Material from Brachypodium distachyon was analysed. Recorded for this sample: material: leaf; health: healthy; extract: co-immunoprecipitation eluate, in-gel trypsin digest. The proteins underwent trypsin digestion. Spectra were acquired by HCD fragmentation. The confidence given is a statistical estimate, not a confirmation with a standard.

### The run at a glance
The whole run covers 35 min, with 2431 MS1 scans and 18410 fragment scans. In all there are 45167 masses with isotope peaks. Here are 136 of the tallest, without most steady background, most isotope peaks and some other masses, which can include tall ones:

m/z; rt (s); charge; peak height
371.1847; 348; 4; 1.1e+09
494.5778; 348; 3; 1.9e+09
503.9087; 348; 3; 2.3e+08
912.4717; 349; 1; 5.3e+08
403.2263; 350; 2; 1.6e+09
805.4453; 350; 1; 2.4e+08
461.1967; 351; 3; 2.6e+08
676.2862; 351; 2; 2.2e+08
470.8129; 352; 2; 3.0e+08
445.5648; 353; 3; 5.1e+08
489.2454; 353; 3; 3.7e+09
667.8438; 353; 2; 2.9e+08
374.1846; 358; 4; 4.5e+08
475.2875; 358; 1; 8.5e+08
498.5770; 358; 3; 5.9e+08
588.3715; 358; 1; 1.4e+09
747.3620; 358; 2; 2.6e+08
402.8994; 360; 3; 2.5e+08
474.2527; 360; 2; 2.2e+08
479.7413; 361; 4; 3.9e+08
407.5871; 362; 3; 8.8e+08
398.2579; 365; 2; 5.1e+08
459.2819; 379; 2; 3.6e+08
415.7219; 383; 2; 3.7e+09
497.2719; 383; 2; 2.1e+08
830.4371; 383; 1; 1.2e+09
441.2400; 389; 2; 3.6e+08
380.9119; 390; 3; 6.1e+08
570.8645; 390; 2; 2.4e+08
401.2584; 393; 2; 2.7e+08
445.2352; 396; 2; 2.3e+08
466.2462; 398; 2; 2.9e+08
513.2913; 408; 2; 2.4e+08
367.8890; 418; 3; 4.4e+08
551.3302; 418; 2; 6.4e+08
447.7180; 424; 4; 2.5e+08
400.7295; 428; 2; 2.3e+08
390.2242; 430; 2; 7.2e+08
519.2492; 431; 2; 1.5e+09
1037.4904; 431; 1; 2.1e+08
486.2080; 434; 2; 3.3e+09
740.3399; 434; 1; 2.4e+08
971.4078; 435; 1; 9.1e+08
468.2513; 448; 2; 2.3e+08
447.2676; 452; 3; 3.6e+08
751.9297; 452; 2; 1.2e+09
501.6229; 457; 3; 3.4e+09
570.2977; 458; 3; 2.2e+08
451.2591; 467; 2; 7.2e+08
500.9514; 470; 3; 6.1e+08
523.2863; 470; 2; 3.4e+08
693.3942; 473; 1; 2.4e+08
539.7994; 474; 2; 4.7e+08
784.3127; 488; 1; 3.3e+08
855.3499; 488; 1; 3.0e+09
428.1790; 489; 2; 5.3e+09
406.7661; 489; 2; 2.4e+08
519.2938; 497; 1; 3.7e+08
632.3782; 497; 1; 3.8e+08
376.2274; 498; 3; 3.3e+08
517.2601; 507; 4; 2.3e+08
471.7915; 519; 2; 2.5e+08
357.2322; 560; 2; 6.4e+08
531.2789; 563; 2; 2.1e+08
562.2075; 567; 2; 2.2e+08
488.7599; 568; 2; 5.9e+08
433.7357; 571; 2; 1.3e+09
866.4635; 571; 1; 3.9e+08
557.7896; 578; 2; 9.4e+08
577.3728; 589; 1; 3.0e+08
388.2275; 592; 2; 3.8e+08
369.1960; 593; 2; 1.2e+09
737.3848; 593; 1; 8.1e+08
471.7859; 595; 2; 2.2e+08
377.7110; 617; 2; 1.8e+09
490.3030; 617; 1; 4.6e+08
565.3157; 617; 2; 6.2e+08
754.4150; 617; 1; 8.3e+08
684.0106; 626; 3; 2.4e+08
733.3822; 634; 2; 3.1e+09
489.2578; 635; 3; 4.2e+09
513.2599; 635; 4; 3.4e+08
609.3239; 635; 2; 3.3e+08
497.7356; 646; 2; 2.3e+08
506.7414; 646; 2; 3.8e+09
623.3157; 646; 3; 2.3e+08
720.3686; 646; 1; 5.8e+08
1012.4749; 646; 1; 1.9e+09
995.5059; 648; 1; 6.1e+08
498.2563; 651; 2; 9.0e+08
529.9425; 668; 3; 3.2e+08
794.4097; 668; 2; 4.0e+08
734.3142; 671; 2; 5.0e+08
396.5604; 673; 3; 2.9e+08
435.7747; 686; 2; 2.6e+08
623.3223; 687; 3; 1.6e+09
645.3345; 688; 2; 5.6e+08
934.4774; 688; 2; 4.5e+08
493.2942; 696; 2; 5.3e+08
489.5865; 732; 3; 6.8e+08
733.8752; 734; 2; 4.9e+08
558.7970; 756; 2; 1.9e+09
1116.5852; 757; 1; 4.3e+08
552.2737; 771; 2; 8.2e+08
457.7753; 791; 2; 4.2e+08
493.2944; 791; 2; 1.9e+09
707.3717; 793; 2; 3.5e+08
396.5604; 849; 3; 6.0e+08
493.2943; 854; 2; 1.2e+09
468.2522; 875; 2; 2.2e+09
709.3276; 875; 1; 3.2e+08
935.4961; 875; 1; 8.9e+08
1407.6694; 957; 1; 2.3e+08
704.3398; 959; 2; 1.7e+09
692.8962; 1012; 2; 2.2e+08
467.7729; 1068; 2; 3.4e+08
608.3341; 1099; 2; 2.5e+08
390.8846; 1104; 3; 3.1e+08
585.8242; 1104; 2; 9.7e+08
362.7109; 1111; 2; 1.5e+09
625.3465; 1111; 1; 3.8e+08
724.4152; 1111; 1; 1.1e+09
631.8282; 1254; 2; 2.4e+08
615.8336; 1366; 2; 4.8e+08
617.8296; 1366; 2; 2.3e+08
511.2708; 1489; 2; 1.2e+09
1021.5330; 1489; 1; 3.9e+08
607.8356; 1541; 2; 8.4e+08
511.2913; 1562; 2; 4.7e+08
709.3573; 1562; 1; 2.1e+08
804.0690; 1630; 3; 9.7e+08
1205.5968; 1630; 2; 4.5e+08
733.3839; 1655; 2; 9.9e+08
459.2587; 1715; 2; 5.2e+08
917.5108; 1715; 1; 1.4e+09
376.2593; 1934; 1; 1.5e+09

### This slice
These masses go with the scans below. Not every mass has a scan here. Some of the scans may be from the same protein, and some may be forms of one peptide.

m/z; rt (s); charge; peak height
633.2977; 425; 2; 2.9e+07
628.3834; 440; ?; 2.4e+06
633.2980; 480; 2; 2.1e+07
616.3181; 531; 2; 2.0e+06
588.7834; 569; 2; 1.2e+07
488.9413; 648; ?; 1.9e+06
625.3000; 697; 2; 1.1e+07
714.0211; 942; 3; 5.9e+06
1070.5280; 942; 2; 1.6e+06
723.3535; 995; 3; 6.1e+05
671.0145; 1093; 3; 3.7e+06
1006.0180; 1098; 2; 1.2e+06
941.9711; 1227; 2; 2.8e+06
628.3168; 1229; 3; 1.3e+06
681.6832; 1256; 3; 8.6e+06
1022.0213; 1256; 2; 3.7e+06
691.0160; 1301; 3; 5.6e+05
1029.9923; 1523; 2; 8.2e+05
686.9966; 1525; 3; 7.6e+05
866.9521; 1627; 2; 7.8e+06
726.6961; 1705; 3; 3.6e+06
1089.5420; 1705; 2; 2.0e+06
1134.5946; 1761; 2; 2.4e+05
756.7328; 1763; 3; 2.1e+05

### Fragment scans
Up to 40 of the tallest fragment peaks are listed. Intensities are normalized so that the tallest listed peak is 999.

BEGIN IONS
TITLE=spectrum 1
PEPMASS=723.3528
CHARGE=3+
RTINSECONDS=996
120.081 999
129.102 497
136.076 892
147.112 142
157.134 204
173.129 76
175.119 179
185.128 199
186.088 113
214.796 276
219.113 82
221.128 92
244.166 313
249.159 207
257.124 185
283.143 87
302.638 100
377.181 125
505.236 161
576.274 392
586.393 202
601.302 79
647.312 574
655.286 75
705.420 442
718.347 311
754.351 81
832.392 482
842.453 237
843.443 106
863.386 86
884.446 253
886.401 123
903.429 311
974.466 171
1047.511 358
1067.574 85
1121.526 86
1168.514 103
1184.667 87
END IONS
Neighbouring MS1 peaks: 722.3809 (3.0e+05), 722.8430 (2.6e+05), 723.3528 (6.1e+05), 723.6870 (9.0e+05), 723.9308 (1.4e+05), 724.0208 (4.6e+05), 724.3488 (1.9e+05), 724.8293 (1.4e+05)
Labelled peaks:
120.081: immonium F
136.076: immonium Y
647.312: y6
832.392: y8
576.274: y5
1047.511: b10
718.347: y7
903.429: y9
884.446: b9
157.134: a2
185.128: b2
257.124: int AGQ
175.119: y1
974.466: y10
505.236: y4
377.181: y3
886.401: y9-NH3
186.088: int GQ
1121.526: y11
219.113: int FA
Best match: ALAGQKDEAYFAANAAAQSS[Formyl]R - low; else ALAGQKDEAYFAANAAAQS[Formyl]SR - low
Positional isomers that this scan does not fully resolve.
From: 5-methyltetrahydropteroyltriglutamate--homocysteine S-methyltransferase (LOC100837608, I1IG93)

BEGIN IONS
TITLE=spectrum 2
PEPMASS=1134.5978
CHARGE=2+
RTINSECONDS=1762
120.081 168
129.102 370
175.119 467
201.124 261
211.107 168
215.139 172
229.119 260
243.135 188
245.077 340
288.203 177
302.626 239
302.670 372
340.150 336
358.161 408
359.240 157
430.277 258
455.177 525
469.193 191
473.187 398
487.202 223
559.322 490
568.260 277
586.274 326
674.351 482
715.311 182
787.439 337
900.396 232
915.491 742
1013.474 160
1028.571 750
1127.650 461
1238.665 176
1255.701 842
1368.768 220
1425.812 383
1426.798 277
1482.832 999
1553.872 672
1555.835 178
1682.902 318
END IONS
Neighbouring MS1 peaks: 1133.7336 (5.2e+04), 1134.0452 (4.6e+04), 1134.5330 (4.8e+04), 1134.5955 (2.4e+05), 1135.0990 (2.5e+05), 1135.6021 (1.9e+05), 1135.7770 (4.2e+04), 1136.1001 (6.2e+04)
Labelled peaks:
1482.832: y14
1255.701: y11
1028.571: y9
915.491: y8
1553.872: y15
455.177: b4-H2O
559.322: y5
674.351: y6
175.119: y1
1127.650: y10
358.161: b3
473.187: b4
1425.812: y13
245.077: int ED
787.439: y7
340.150: b3-H2O
586.274: b5
1682.902: y16
568.260: b5-H2O
201.124: a2
229.119: b2
430.277: y4
900.396: b9
487.202: int EDLE
1368.768: y12
243.135: int LE
715.311: b6
288.203: y2
1238.665: y11-NH3
215.139: int LE-CO
211.107: b2-H2O
1013.474: b10
359.240: y3
Best match: EVEDLEAGGIQVIQIDEAALR - very high
From: 5-methyltetrahydropteroyltriglutamate--homocysteine S-methyltransferase (LOC100837608, I1IG93)

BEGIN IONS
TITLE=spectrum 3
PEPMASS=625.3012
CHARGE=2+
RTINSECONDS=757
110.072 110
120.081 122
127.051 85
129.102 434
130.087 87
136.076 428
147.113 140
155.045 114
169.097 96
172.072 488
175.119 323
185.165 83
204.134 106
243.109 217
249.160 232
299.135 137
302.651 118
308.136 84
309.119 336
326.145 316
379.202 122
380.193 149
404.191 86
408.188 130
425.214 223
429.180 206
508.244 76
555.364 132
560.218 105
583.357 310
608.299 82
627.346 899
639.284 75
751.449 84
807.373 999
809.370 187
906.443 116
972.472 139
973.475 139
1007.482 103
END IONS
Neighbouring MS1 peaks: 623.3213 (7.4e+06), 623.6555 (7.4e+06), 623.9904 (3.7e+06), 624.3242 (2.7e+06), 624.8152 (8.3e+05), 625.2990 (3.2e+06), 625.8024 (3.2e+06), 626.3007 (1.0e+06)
Labelled peaks:
807.373: y7
172.072: b2
129.102: y1-H2O
326.145: b4-H2O
425.214: b5-H2O
243.109: b3
429.180: int PAME
147.113: y1
379.202: y3
906.443: y8
155.045: b2-NH3
560.218: int PAMEM
1007.482: y9
130.087: y1-NH3
404.191: y7++
508.244: y4
639.284: y5
Best match: GNATVPAMEMTK - very high
From: 5-methyltetrahydropteroyltriglutamate--homocysteine S-methyltransferase (LOC100837608, I1IG93)

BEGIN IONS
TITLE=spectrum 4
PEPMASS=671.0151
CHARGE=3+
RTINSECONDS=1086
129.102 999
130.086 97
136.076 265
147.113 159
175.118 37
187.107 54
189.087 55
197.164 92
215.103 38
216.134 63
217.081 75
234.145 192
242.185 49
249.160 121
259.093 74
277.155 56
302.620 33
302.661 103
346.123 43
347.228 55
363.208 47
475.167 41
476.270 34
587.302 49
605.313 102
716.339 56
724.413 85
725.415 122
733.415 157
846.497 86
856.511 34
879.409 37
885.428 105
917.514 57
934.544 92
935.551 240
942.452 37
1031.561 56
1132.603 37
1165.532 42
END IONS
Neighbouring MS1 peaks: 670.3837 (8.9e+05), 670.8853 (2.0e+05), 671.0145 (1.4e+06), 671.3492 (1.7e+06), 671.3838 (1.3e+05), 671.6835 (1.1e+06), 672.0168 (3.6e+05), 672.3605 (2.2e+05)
Labelled peaks:
129.102: y1-H2O
136.076: immonium Y
234.145: y2
147.113: y1
733.415: y6
885.428: y15++
605.313: y5
130.086: y1-NH3
846.497: y7
217.081: int SE
259.093: int EE
216.134: y2-H2O
917.514: y8
1031.561: y9
716.339: b6
347.228: y3
189.087: int SE-CO
242.185: b2
587.302: b5
346.123: int SEE
1165.532: b10
475.167: int SEEE
879.409: b7
1132.603: y10
476.270: y4
Best match: KISEEEYTNAIKEEISK - very high
From: 5-methyltetrahydropteroyltriglutamate--homocysteine S-methyltransferase (LOC100837608, I1IG93)

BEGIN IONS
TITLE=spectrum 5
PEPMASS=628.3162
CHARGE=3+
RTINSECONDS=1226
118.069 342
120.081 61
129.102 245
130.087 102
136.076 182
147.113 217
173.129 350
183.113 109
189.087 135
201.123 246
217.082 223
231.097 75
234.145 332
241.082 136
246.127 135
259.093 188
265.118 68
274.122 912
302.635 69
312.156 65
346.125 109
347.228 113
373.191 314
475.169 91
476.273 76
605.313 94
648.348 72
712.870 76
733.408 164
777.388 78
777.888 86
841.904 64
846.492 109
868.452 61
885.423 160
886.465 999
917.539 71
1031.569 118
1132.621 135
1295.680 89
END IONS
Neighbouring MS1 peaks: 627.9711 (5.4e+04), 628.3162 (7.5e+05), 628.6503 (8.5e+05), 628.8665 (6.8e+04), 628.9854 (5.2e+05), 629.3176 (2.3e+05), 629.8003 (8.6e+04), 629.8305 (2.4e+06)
Compared with scan 4, the neutral mass is about 128.10 Da lighter. Shared peaks include that scan's y3, y4, y5, y6, y7, y9, y10 and y15++.
Labelled peaks:
173.129: a2
234.145: y2
201.123: b2
129.102: y1-H2O
217.082: int SE
147.113: y1
259.093: int EE
136.076: immonium Y
733.408: y6
885.423: y15++
241.082: int EE-H2O
189.087: int SE-CO
1132.621: y10
1031.569: y9
347.228: y3
346.125: int SEE
183.113: b2-H2O
846.492: y7
130.087: y1-NH3
605.313: y5
475.169: int SEEE
1295.680: y11
777.888: y13++ isotope
777.388: y13++
476.273: y4
712.870: y12++
231.097: int EE-CO
648.348: y11++
917.539: y8
265.118: int YT
312.156: b3-H2O
841.904: y14++
Best match: ISEEEYTNAIKEEISK - very high
From: 5-methyltetrahydropteroyltriglutamate--homocysteine S-methyltransferase (LOC100837608, I1IG93)

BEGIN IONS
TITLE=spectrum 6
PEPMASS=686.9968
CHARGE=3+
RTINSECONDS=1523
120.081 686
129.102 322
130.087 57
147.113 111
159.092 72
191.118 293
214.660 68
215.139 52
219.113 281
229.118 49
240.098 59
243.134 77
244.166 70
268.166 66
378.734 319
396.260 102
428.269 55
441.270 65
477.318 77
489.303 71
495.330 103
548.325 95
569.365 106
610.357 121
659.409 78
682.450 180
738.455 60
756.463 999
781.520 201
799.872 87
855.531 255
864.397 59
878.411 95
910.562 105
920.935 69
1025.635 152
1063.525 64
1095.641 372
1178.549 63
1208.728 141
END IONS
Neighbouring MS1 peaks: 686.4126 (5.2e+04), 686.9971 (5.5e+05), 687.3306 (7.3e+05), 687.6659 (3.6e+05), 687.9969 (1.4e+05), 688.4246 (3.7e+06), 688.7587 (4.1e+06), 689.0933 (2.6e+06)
Labelled peaks:
120.081: immonium F
129.102: y1-H2O
191.118: a2
219.113: b2
147.113: y1
878.411: y8
799.872: y14++
159.092: immonium W
920.935: y16++
1063.525: y10
1178.549: y11
864.397: y15++
130.087: y1-NH3
Best match: FALESFWDGKSSAEDLEK - high
From: 5-methyltetrahydropteroyltriglutamate--homocysteine S-methyltransferase (LOC100837608, I1IG93)

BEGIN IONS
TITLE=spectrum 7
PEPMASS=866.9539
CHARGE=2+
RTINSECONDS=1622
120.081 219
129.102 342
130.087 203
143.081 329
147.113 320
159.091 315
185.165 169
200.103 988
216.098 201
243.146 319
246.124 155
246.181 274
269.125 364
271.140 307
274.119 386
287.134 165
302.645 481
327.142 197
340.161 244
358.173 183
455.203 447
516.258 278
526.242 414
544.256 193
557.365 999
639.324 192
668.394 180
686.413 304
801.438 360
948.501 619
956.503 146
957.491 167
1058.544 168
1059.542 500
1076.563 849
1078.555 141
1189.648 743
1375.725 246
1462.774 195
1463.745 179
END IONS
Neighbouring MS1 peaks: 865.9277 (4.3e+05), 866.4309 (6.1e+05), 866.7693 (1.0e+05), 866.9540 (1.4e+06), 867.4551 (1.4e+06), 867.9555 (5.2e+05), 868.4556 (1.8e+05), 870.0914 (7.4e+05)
Labelled peaks:
557.365: y5
200.103: b3
1076.563: y9
1189.648: y10
948.501: y8
1059.542: y9-NH3
526.242: b6-H2O
274.119: int SW
801.438: y7
129.102: y1-H2O
143.081: b2
147.113: y1
243.146: a4
159.091: immonium W
271.140: b4
686.413: y6
516.258: a6
246.181: y2
1375.725: y11
340.161: b5-H2O
120.081: immonium F
130.087: y1-NH3
216.098: int GAS
544.256: b6
639.324: b7-H2O
358.173: b5
668.394: y6-H2O
1058.544: y9-H2O
287.134: int AGAS
246.124: int SW-CO
Best match: AAGASWIQFDEPTLVK - very high
From: 5-methyltetrahydropteroyltriglutamate--homocysteine S-methyltransferase (LOC100837608, I1IG93)

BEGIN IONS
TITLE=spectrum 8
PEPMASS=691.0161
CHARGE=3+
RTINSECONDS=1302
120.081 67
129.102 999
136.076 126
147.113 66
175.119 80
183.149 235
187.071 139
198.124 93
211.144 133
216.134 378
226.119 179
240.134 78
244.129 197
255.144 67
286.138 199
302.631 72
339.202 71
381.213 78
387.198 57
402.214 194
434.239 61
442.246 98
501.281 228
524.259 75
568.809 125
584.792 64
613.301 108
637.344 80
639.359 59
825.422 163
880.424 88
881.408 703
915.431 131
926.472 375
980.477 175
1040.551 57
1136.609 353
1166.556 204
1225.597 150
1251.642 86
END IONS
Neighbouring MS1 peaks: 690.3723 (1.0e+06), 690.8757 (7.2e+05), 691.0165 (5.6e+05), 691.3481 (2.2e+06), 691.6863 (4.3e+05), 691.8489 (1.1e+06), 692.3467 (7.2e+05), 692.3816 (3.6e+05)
Labelled peaks:
286.138: b3
1225.597: y11
187.071: b2
915.431: y7
136.076: immonium Y
613.301: y11++
175.119: y1
637.344: y5
524.259: y4
255.144: y2-NH3
584.792: y10++
387.198: y3
Best match: EGVVYGAGIGPGVYDIHS[Formyl]PR - low
From: 5-methyltetrahydropteroyltriglutamate--homocysteine S-methyltransferase (LOC100837608, I1IG93), if the peptide is right

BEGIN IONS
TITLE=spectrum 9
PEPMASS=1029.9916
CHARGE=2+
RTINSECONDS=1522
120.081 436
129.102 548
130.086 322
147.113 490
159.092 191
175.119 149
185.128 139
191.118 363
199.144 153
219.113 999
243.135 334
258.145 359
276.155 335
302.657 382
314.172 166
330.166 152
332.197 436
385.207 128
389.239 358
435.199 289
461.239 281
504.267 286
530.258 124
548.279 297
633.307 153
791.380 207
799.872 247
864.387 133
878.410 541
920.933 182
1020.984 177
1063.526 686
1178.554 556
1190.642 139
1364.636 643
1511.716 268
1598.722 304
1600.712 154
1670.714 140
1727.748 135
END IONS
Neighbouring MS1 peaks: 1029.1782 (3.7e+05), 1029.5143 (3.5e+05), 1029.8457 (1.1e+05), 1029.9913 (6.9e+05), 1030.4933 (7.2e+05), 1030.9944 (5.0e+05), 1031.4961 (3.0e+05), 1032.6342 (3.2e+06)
Same neutral mass as scan 6, in a different charge state and at about the same time. Recurring here: scan 6's b2, y1, y8, y10, y11, y14++, y15++ and y16++.
Labelled peaks:
219.113: b2
1063.526: y10
1364.636: y12
1178.554: y11
129.102: y1-H2O
878.410: y8
147.113: y1
120.081: immonium F
332.197: b3
191.118: a2
258.145: y2-H2O
389.239: y3
276.155: y2
243.135: int LE
130.086: y1-NH3
1598.722: y14
548.279: b5
504.267: y4
461.239: b4
1511.716: y13
799.872: y14++
791.380: y7
159.092: immonium W
920.933: y16++
1020.984: precursor-H2O++
314.172: int ALE
633.307: y5
330.166: int LES
1670.714: b15
185.128: int AL
864.387: y15++
530.258: b5-H2O
Best match: FALESFWDGKSSAEDLEK - very high
From: 5-methyltetrahydropteroyltriglutamate--homocysteine S-methyltransferase (LOC100837608, I1IG93)

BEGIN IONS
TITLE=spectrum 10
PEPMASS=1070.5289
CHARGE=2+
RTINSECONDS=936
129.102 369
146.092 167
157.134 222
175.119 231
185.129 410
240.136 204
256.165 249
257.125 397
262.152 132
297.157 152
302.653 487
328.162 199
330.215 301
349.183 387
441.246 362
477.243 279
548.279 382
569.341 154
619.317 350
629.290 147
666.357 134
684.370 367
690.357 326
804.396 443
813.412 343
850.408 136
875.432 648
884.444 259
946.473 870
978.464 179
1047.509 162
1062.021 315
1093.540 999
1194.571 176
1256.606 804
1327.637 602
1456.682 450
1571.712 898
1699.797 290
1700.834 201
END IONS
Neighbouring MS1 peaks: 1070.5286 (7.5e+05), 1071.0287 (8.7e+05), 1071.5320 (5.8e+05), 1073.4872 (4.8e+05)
Labelled peaks:
1093.540: y11
1571.712: y15
946.473: y10
1256.606: y12
875.432: y9
1327.637: y13
1456.682: y14
804.396: y8
185.129: b2
257.125: int AGQ
349.183: y3
548.279: y5
684.370: b7
441.246: b5
619.317: y6
813.412: b8
690.357: y7
1062.021: precursor-NH3++
1699.797: y16
477.243: y4
884.444: b9
256.165: b3
175.119: y1
157.134: a2
328.162: int AANA
978.464: y19++
1194.571: b11
1047.509: b10
569.341: b6
850.408: y16++
666.357: b7-H2O
262.152: y2
Best match: ALAGQKDEAYFAANAAAQSSR - very high
From: 5-methyltetrahydropteroyltriglutamate--homocysteine S-methyltransferase (LOC100837608, I1IG93)

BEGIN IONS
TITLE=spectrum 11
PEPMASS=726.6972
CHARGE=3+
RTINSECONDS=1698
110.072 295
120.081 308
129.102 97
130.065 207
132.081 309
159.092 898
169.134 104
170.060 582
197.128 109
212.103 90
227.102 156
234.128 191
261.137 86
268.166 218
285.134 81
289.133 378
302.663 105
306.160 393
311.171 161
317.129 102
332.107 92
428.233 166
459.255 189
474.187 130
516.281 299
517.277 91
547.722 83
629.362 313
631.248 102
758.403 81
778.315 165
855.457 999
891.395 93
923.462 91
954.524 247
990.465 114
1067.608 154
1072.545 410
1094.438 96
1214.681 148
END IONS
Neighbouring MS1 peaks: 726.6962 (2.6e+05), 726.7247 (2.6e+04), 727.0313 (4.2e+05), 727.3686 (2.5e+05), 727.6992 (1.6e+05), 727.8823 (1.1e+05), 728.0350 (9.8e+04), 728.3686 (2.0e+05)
Labelled peaks:
855.457: y8
159.092: immonium W
306.160: a2
629.362: y6
120.081: immonium F
516.281: y5
110.072: immonium H
954.524: y9
268.166: int LGP
459.255: y4
428.233: y8++
227.102: int PE
1067.608: y10
1214.681: y11
474.187: b7-NH3++
197.128: int VP
169.134: int VP-CO
129.102: y1-H2O
1094.438: b8-NH3
212.103: int PN
547.722: b8-NH3++
758.403: y7
285.134: int HF
Best match: WFDTNYHFIVPELGPNTK - high
From: 5-methyltetrahydropteroyltriglutamate--homocysteine S-methyltransferase (LOC100837608, I1IG93)

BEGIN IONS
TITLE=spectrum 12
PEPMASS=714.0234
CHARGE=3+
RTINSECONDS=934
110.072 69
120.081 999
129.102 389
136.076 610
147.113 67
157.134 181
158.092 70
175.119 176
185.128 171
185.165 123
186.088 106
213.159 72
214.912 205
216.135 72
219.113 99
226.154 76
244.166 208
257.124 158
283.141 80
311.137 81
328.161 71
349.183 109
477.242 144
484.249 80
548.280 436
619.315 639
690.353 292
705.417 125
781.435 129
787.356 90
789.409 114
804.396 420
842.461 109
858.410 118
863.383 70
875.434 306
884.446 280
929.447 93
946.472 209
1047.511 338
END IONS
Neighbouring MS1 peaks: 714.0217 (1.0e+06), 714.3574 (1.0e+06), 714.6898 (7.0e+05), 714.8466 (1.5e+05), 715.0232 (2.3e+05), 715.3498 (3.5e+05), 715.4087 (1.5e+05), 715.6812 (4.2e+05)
The same neutral mass as scan 10, in a different charge state and at about the same time. The peaks in common include that scan's y3, y4, y5, y6, y7, y8, y9 and y10.
Labelled peaks:
120.081: immonium F
619.315: y6
136.076: immonium Y
548.280: y5
804.396: y8
1047.511: b10
875.434: y9
690.353: y7
884.446: b9
946.472: y10
157.134: a2
175.119: y1
185.128: b2
257.124: int AGQ
477.242: y4
858.410: y9-NH3
349.183: y3
186.088: int GQ
219.113: int FA
929.447: y10-NH3
311.137: int YF
328.161: int AANA
158.092: y1-NH3
Best match: ALAGQKDEAYFAANAAAQSSR - very high
From: 5-methyltetrahydropteroyltriglutamate--homocysteine S-methyltransferase (LOC100837608, I1IG93)

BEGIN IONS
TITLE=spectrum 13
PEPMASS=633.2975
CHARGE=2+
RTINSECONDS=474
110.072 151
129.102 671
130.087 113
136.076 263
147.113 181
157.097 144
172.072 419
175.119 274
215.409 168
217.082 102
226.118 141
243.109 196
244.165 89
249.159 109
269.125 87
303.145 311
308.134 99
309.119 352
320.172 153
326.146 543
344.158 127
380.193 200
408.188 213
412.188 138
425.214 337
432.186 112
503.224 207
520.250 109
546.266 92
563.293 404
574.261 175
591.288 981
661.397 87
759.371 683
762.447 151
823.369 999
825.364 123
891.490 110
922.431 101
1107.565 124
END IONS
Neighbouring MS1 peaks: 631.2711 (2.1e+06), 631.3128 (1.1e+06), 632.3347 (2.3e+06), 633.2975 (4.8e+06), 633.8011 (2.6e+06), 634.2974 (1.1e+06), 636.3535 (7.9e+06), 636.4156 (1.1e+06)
Against scan 3, the neutral mass is about 15.99 Da heavier. Shared peaks include that scan's b2, b3 and y1. Moved by the same mass, divided by the ion's charge: that scan's y7 to 823.369, y7++ to 412.188, y8 to 922.431.
Labelled peaks:
823.369: y7
759.371: y7-CH4SO
129.102: y1-H2O
326.146: b4-H2O
172.072: b2
425.214: b5-H2O
243.109: b3
147.113: y1
412.188: y7++
344.158: b4
130.087: y1-NH3
922.431: y8
Best match: GNATVPAM[Oxidation]EMTK - low; else GNATVPAMEM[Oxidation]TK - very low
Positional isomers that this scan does not fully resolve.
From: 5-methyltetrahydropteroyltriglutamate--homocysteine S-methyltransferase (LOC100837608, I1IG93)

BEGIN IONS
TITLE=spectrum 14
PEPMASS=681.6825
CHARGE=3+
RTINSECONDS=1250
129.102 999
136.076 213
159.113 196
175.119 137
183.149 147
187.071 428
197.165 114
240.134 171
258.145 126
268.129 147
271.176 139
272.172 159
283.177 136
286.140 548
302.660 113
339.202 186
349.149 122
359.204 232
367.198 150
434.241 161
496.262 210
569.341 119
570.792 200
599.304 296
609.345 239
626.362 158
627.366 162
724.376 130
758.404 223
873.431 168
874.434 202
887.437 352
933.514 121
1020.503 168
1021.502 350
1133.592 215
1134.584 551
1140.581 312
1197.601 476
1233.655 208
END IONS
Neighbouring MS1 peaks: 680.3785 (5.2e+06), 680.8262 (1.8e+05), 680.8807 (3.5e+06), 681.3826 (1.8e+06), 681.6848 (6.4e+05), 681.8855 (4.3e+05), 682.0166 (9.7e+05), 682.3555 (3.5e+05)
Labelled peaks:
286.140: b3
1197.601: y11
187.071: b2
887.437: y7
1140.581: y10
599.304: y11++
609.345: y5
359.204: y3
136.076: immonium Y
496.262: y4
570.792: y10++
272.172: y2
367.198: b4-H2O
268.129: b3-H2O
175.119: y1
724.376: y6
258.145: a3
349.149: int YGAG
Best match: EGVVYGAGIGPGVYDIHSPR - very high
From: 5-methyltetrahydropteroyltriglutamate--homocysteine S-methyltransferase (LOC100837608, I1IG93)

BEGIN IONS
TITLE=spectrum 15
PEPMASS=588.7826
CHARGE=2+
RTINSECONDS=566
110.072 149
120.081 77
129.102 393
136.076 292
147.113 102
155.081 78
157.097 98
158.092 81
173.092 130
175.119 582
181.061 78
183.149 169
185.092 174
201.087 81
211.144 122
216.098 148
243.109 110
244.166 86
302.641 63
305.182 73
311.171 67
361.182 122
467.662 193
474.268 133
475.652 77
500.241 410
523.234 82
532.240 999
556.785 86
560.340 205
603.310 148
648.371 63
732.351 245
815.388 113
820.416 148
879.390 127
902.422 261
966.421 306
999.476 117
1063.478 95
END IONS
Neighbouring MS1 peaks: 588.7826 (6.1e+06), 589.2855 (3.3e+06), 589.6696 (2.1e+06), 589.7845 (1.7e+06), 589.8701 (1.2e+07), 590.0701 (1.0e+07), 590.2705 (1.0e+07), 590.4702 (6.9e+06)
Labelled peaks:
532.240: y9++
175.119: y1
500.241: y9-CH4SO++
966.421: y8
902.422: y8-CH4SO
732.351: y6
185.092: int PS
183.149: a2
603.310: y5
474.268: y4
879.390: y7
211.144: b2
361.182: y3
999.476: y9-CH4SO
815.388: y7-CH4SO
157.097: int PS-CO
1063.478: y9
556.785: precursor-CH4SO++
523.234: y9-H2O++
158.092: y1-NH3
Best match: IPSM[Oxidation]EEIADR - very high
From: 5-methyltetrahydropteroyltriglutamate--homocysteine S-methyltransferase (LOC100837608, I1IG93)

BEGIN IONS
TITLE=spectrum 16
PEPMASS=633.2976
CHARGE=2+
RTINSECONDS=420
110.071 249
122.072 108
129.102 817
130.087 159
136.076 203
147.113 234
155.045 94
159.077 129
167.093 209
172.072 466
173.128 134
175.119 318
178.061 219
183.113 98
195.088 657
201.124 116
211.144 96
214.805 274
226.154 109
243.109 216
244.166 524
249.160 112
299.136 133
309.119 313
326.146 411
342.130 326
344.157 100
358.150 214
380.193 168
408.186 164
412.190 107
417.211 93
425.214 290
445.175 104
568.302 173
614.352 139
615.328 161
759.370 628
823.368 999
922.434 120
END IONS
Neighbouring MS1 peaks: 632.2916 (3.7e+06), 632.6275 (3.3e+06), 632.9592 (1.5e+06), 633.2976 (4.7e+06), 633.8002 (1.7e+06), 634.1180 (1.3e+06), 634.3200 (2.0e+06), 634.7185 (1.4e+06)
Relative to scan 3, the neutral mass is about 15.99 Da heavier. Shared peaks include that scan's b2, b3 and y1. Shifted by that mass, divided by the ion's charge: scan 3's y7 to 823.368, y7++ to 412.190, y8 to 922.434.
Labelled peaks:
823.368: y7
129.102: y1-H2O
759.370: y7-CH4SO
172.072: b2
326.146: b4-H2O
425.214: b5-H2O
147.113: y1
243.109: b3
130.087: y1-NH3
922.434: y8
412.190: y7++
445.175: int PAM[Oxidation]E
344.157: b4
155.045: b2-NH3
Best match: GNATVPAM[Oxidation]EMTK - low; else GNATVPAMEM[Oxidation]TK - very low
Positional isomers that this scan does not fully resolve.
From: 5-methyltetrahydropteroyltriglutamate--homocysteine S-methyltransferase (LOC100837608, I1IG93)

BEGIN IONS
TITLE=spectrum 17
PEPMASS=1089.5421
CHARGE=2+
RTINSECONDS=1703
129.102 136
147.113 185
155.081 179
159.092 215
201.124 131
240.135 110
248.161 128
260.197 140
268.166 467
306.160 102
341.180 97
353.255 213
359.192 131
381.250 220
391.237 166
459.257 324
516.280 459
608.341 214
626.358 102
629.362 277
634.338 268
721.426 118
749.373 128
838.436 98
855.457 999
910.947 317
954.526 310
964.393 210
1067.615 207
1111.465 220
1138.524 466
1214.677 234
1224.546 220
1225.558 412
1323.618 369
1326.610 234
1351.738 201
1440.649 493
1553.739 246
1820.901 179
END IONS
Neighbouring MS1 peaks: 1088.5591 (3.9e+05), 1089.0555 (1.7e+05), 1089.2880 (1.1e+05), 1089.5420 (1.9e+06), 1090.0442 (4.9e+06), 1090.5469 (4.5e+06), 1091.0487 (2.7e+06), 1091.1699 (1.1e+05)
The same neutral mass as scan 11, in a different charge state and at about the same time. The peaks in common include scan 11's y4, y5, y6, y8, y9, y10 and y11.
Labelled peaks:
855.457: y8
268.166: int LGP
516.280: y5
1323.618: b10
459.257: y4
954.526: y9
629.362: y6
1214.677: y11
1111.465: b8
1224.546: b9
159.092: immonium W
964.393: b7
1067.615: y10
1351.738: y12
147.113: y1
155.081: int GP
129.102: y1-H2O
248.161: y2
306.160: a2
838.436: y8-NH3
Best match: WFDTNYHFIVPELGPNTK - very high
From: 5-methyltetrahydropteroyltriglutamate--homocysteine S-methyltransferase (LOC100837608, I1IG93)

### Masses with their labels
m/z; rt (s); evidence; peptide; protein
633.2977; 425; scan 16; GNATVPAM[Oxidation]EMTK (site uncertain); 5-methyltetrahydropteroyltriglutamate--homocysteine S-methyltransferase (I1IG93)
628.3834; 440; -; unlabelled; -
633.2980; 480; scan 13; GNATVPAM[Oxidation]EMTK (site uncertain); 5-methyltetrahydropteroyltriglutamate--homocysteine S-methyltransferase (I1IG93)
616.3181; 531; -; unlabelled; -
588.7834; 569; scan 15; IPSM[Oxidation]EEIADR; 5-methyltetrahydropteroyltriglutamate--homocysteine S-methyltransferase (I1IG93)
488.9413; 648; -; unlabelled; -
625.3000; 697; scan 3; GNATVPAMEMTK; 5-methyltetrahydropteroyltriglutamate--homocysteine S-methyltransferase (I1IG93)
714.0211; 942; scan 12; ALAGQKDEAYFAANAAAQSSR; 5-methyltetrahydropteroyltriglutamate--homocysteine S-methyltransferase (I1IG93)
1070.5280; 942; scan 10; ALAGQKDEAYFAANAAAQSSR; 5-methyltetrahydropteroyltriglutamate--homocysteine S-methyltransferase (I1IG93)
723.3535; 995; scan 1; ALAGQKDEAYFAANAAAQSS[Formyl]R (site uncertain); 5-methyltetrahydropteroyltriglutamate--homocysteine S-methyltransferase (I1IG93)
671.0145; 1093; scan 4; KISEEEYTNAIKEEISK; 5-methyltetrahydropteroyltriglutamate--homocysteine S-methyltransferase (I1IG93)
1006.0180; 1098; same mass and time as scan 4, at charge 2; KISEEEYTNAIKEEISK; 5-methyltetrahydropteroyltriglutamate--homocysteine S-methyltransferase (I1IG93)
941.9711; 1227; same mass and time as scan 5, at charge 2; ISEEEYTNAIKEEISK; 5-methyltetrahydropteroyltriglutamate--homocysteine S-methyltransferase (I1IG93)
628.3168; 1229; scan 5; ISEEEYTNAIKEEISK; 5-methyltetrahydropteroyltriglutamate--homocysteine S-methyltransferase (I1IG93)
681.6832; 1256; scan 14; EGVVYGAGIGPGVYDIHSPR; 5-methyltetrahydropteroyltriglutamate--homocysteine S-methyltransferase (I1IG93)
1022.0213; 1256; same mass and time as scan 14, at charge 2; EGVVYGAGIGPGVYDIHSPR; 5-methyltetrahydropteroyltriglutamate--homocysteine S-methyltransferase (I1IG93)
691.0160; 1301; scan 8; EGVVYGAGIGPGVYDIHS[Formyl]PR (only a guess); 5-methyltetrahydropteroyltriglutamate--homocysteine S-methyltransferase (I1IG93), if the peptide is right
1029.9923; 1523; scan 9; FALESFWDGKSSAEDLEK; 5-methyltetrahydropteroyltriglutamate--homocysteine S-methyltransferase (I1IG93)
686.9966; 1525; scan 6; FALESFWDGKSSAEDLEK; 5-methyltetrahydropteroyltriglutamate--homocysteine S-methyltransferase (I1IG93)
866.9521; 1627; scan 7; AAGASWIQFDEPTLVK; 5-methyltetrahydropteroyltriglutamate--homocysteine S-methyltransferase (I1IG93)
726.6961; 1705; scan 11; WFDTNYHFIVPELGPNTK; 5-methyltetrahydropteroyltriglutamate--homocysteine S-methyltransferase (I1IG93)
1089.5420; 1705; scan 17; WFDTNYHFIVPELGPNTK; 5-methyltetrahydropteroyltriglutamate--homocysteine S-methyltransferase (I1IG93)
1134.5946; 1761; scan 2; EVEDLEAGGIQVIQIDEAALR; 5-methyltetrahydropteroyltriglutamate--homocysteine S-methyltransferase (I1IG93)
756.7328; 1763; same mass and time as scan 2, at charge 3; EVEDLEAGGIQVIQIDEAALR; 5-methyltetrahydropteroyltriglutamate--homocysteine S-methyltransferase (I1IG93)

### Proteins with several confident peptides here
- Scans 1, 2, 3, 4, 5, 6, 7, 9, 10, 11, 12, 13, 14, 15, 16 and 17: 10 peptides of 5-methyltetrahydropteroyltriglutamate--homocysteine S-methyltransferase (LOC100837608, I1IG93). These scans cover residues 19-36, 100-129, 197-212, 367-387, 457-473, 590-610 and 685-714 of its 765 residues. Scan 8 may belong here too.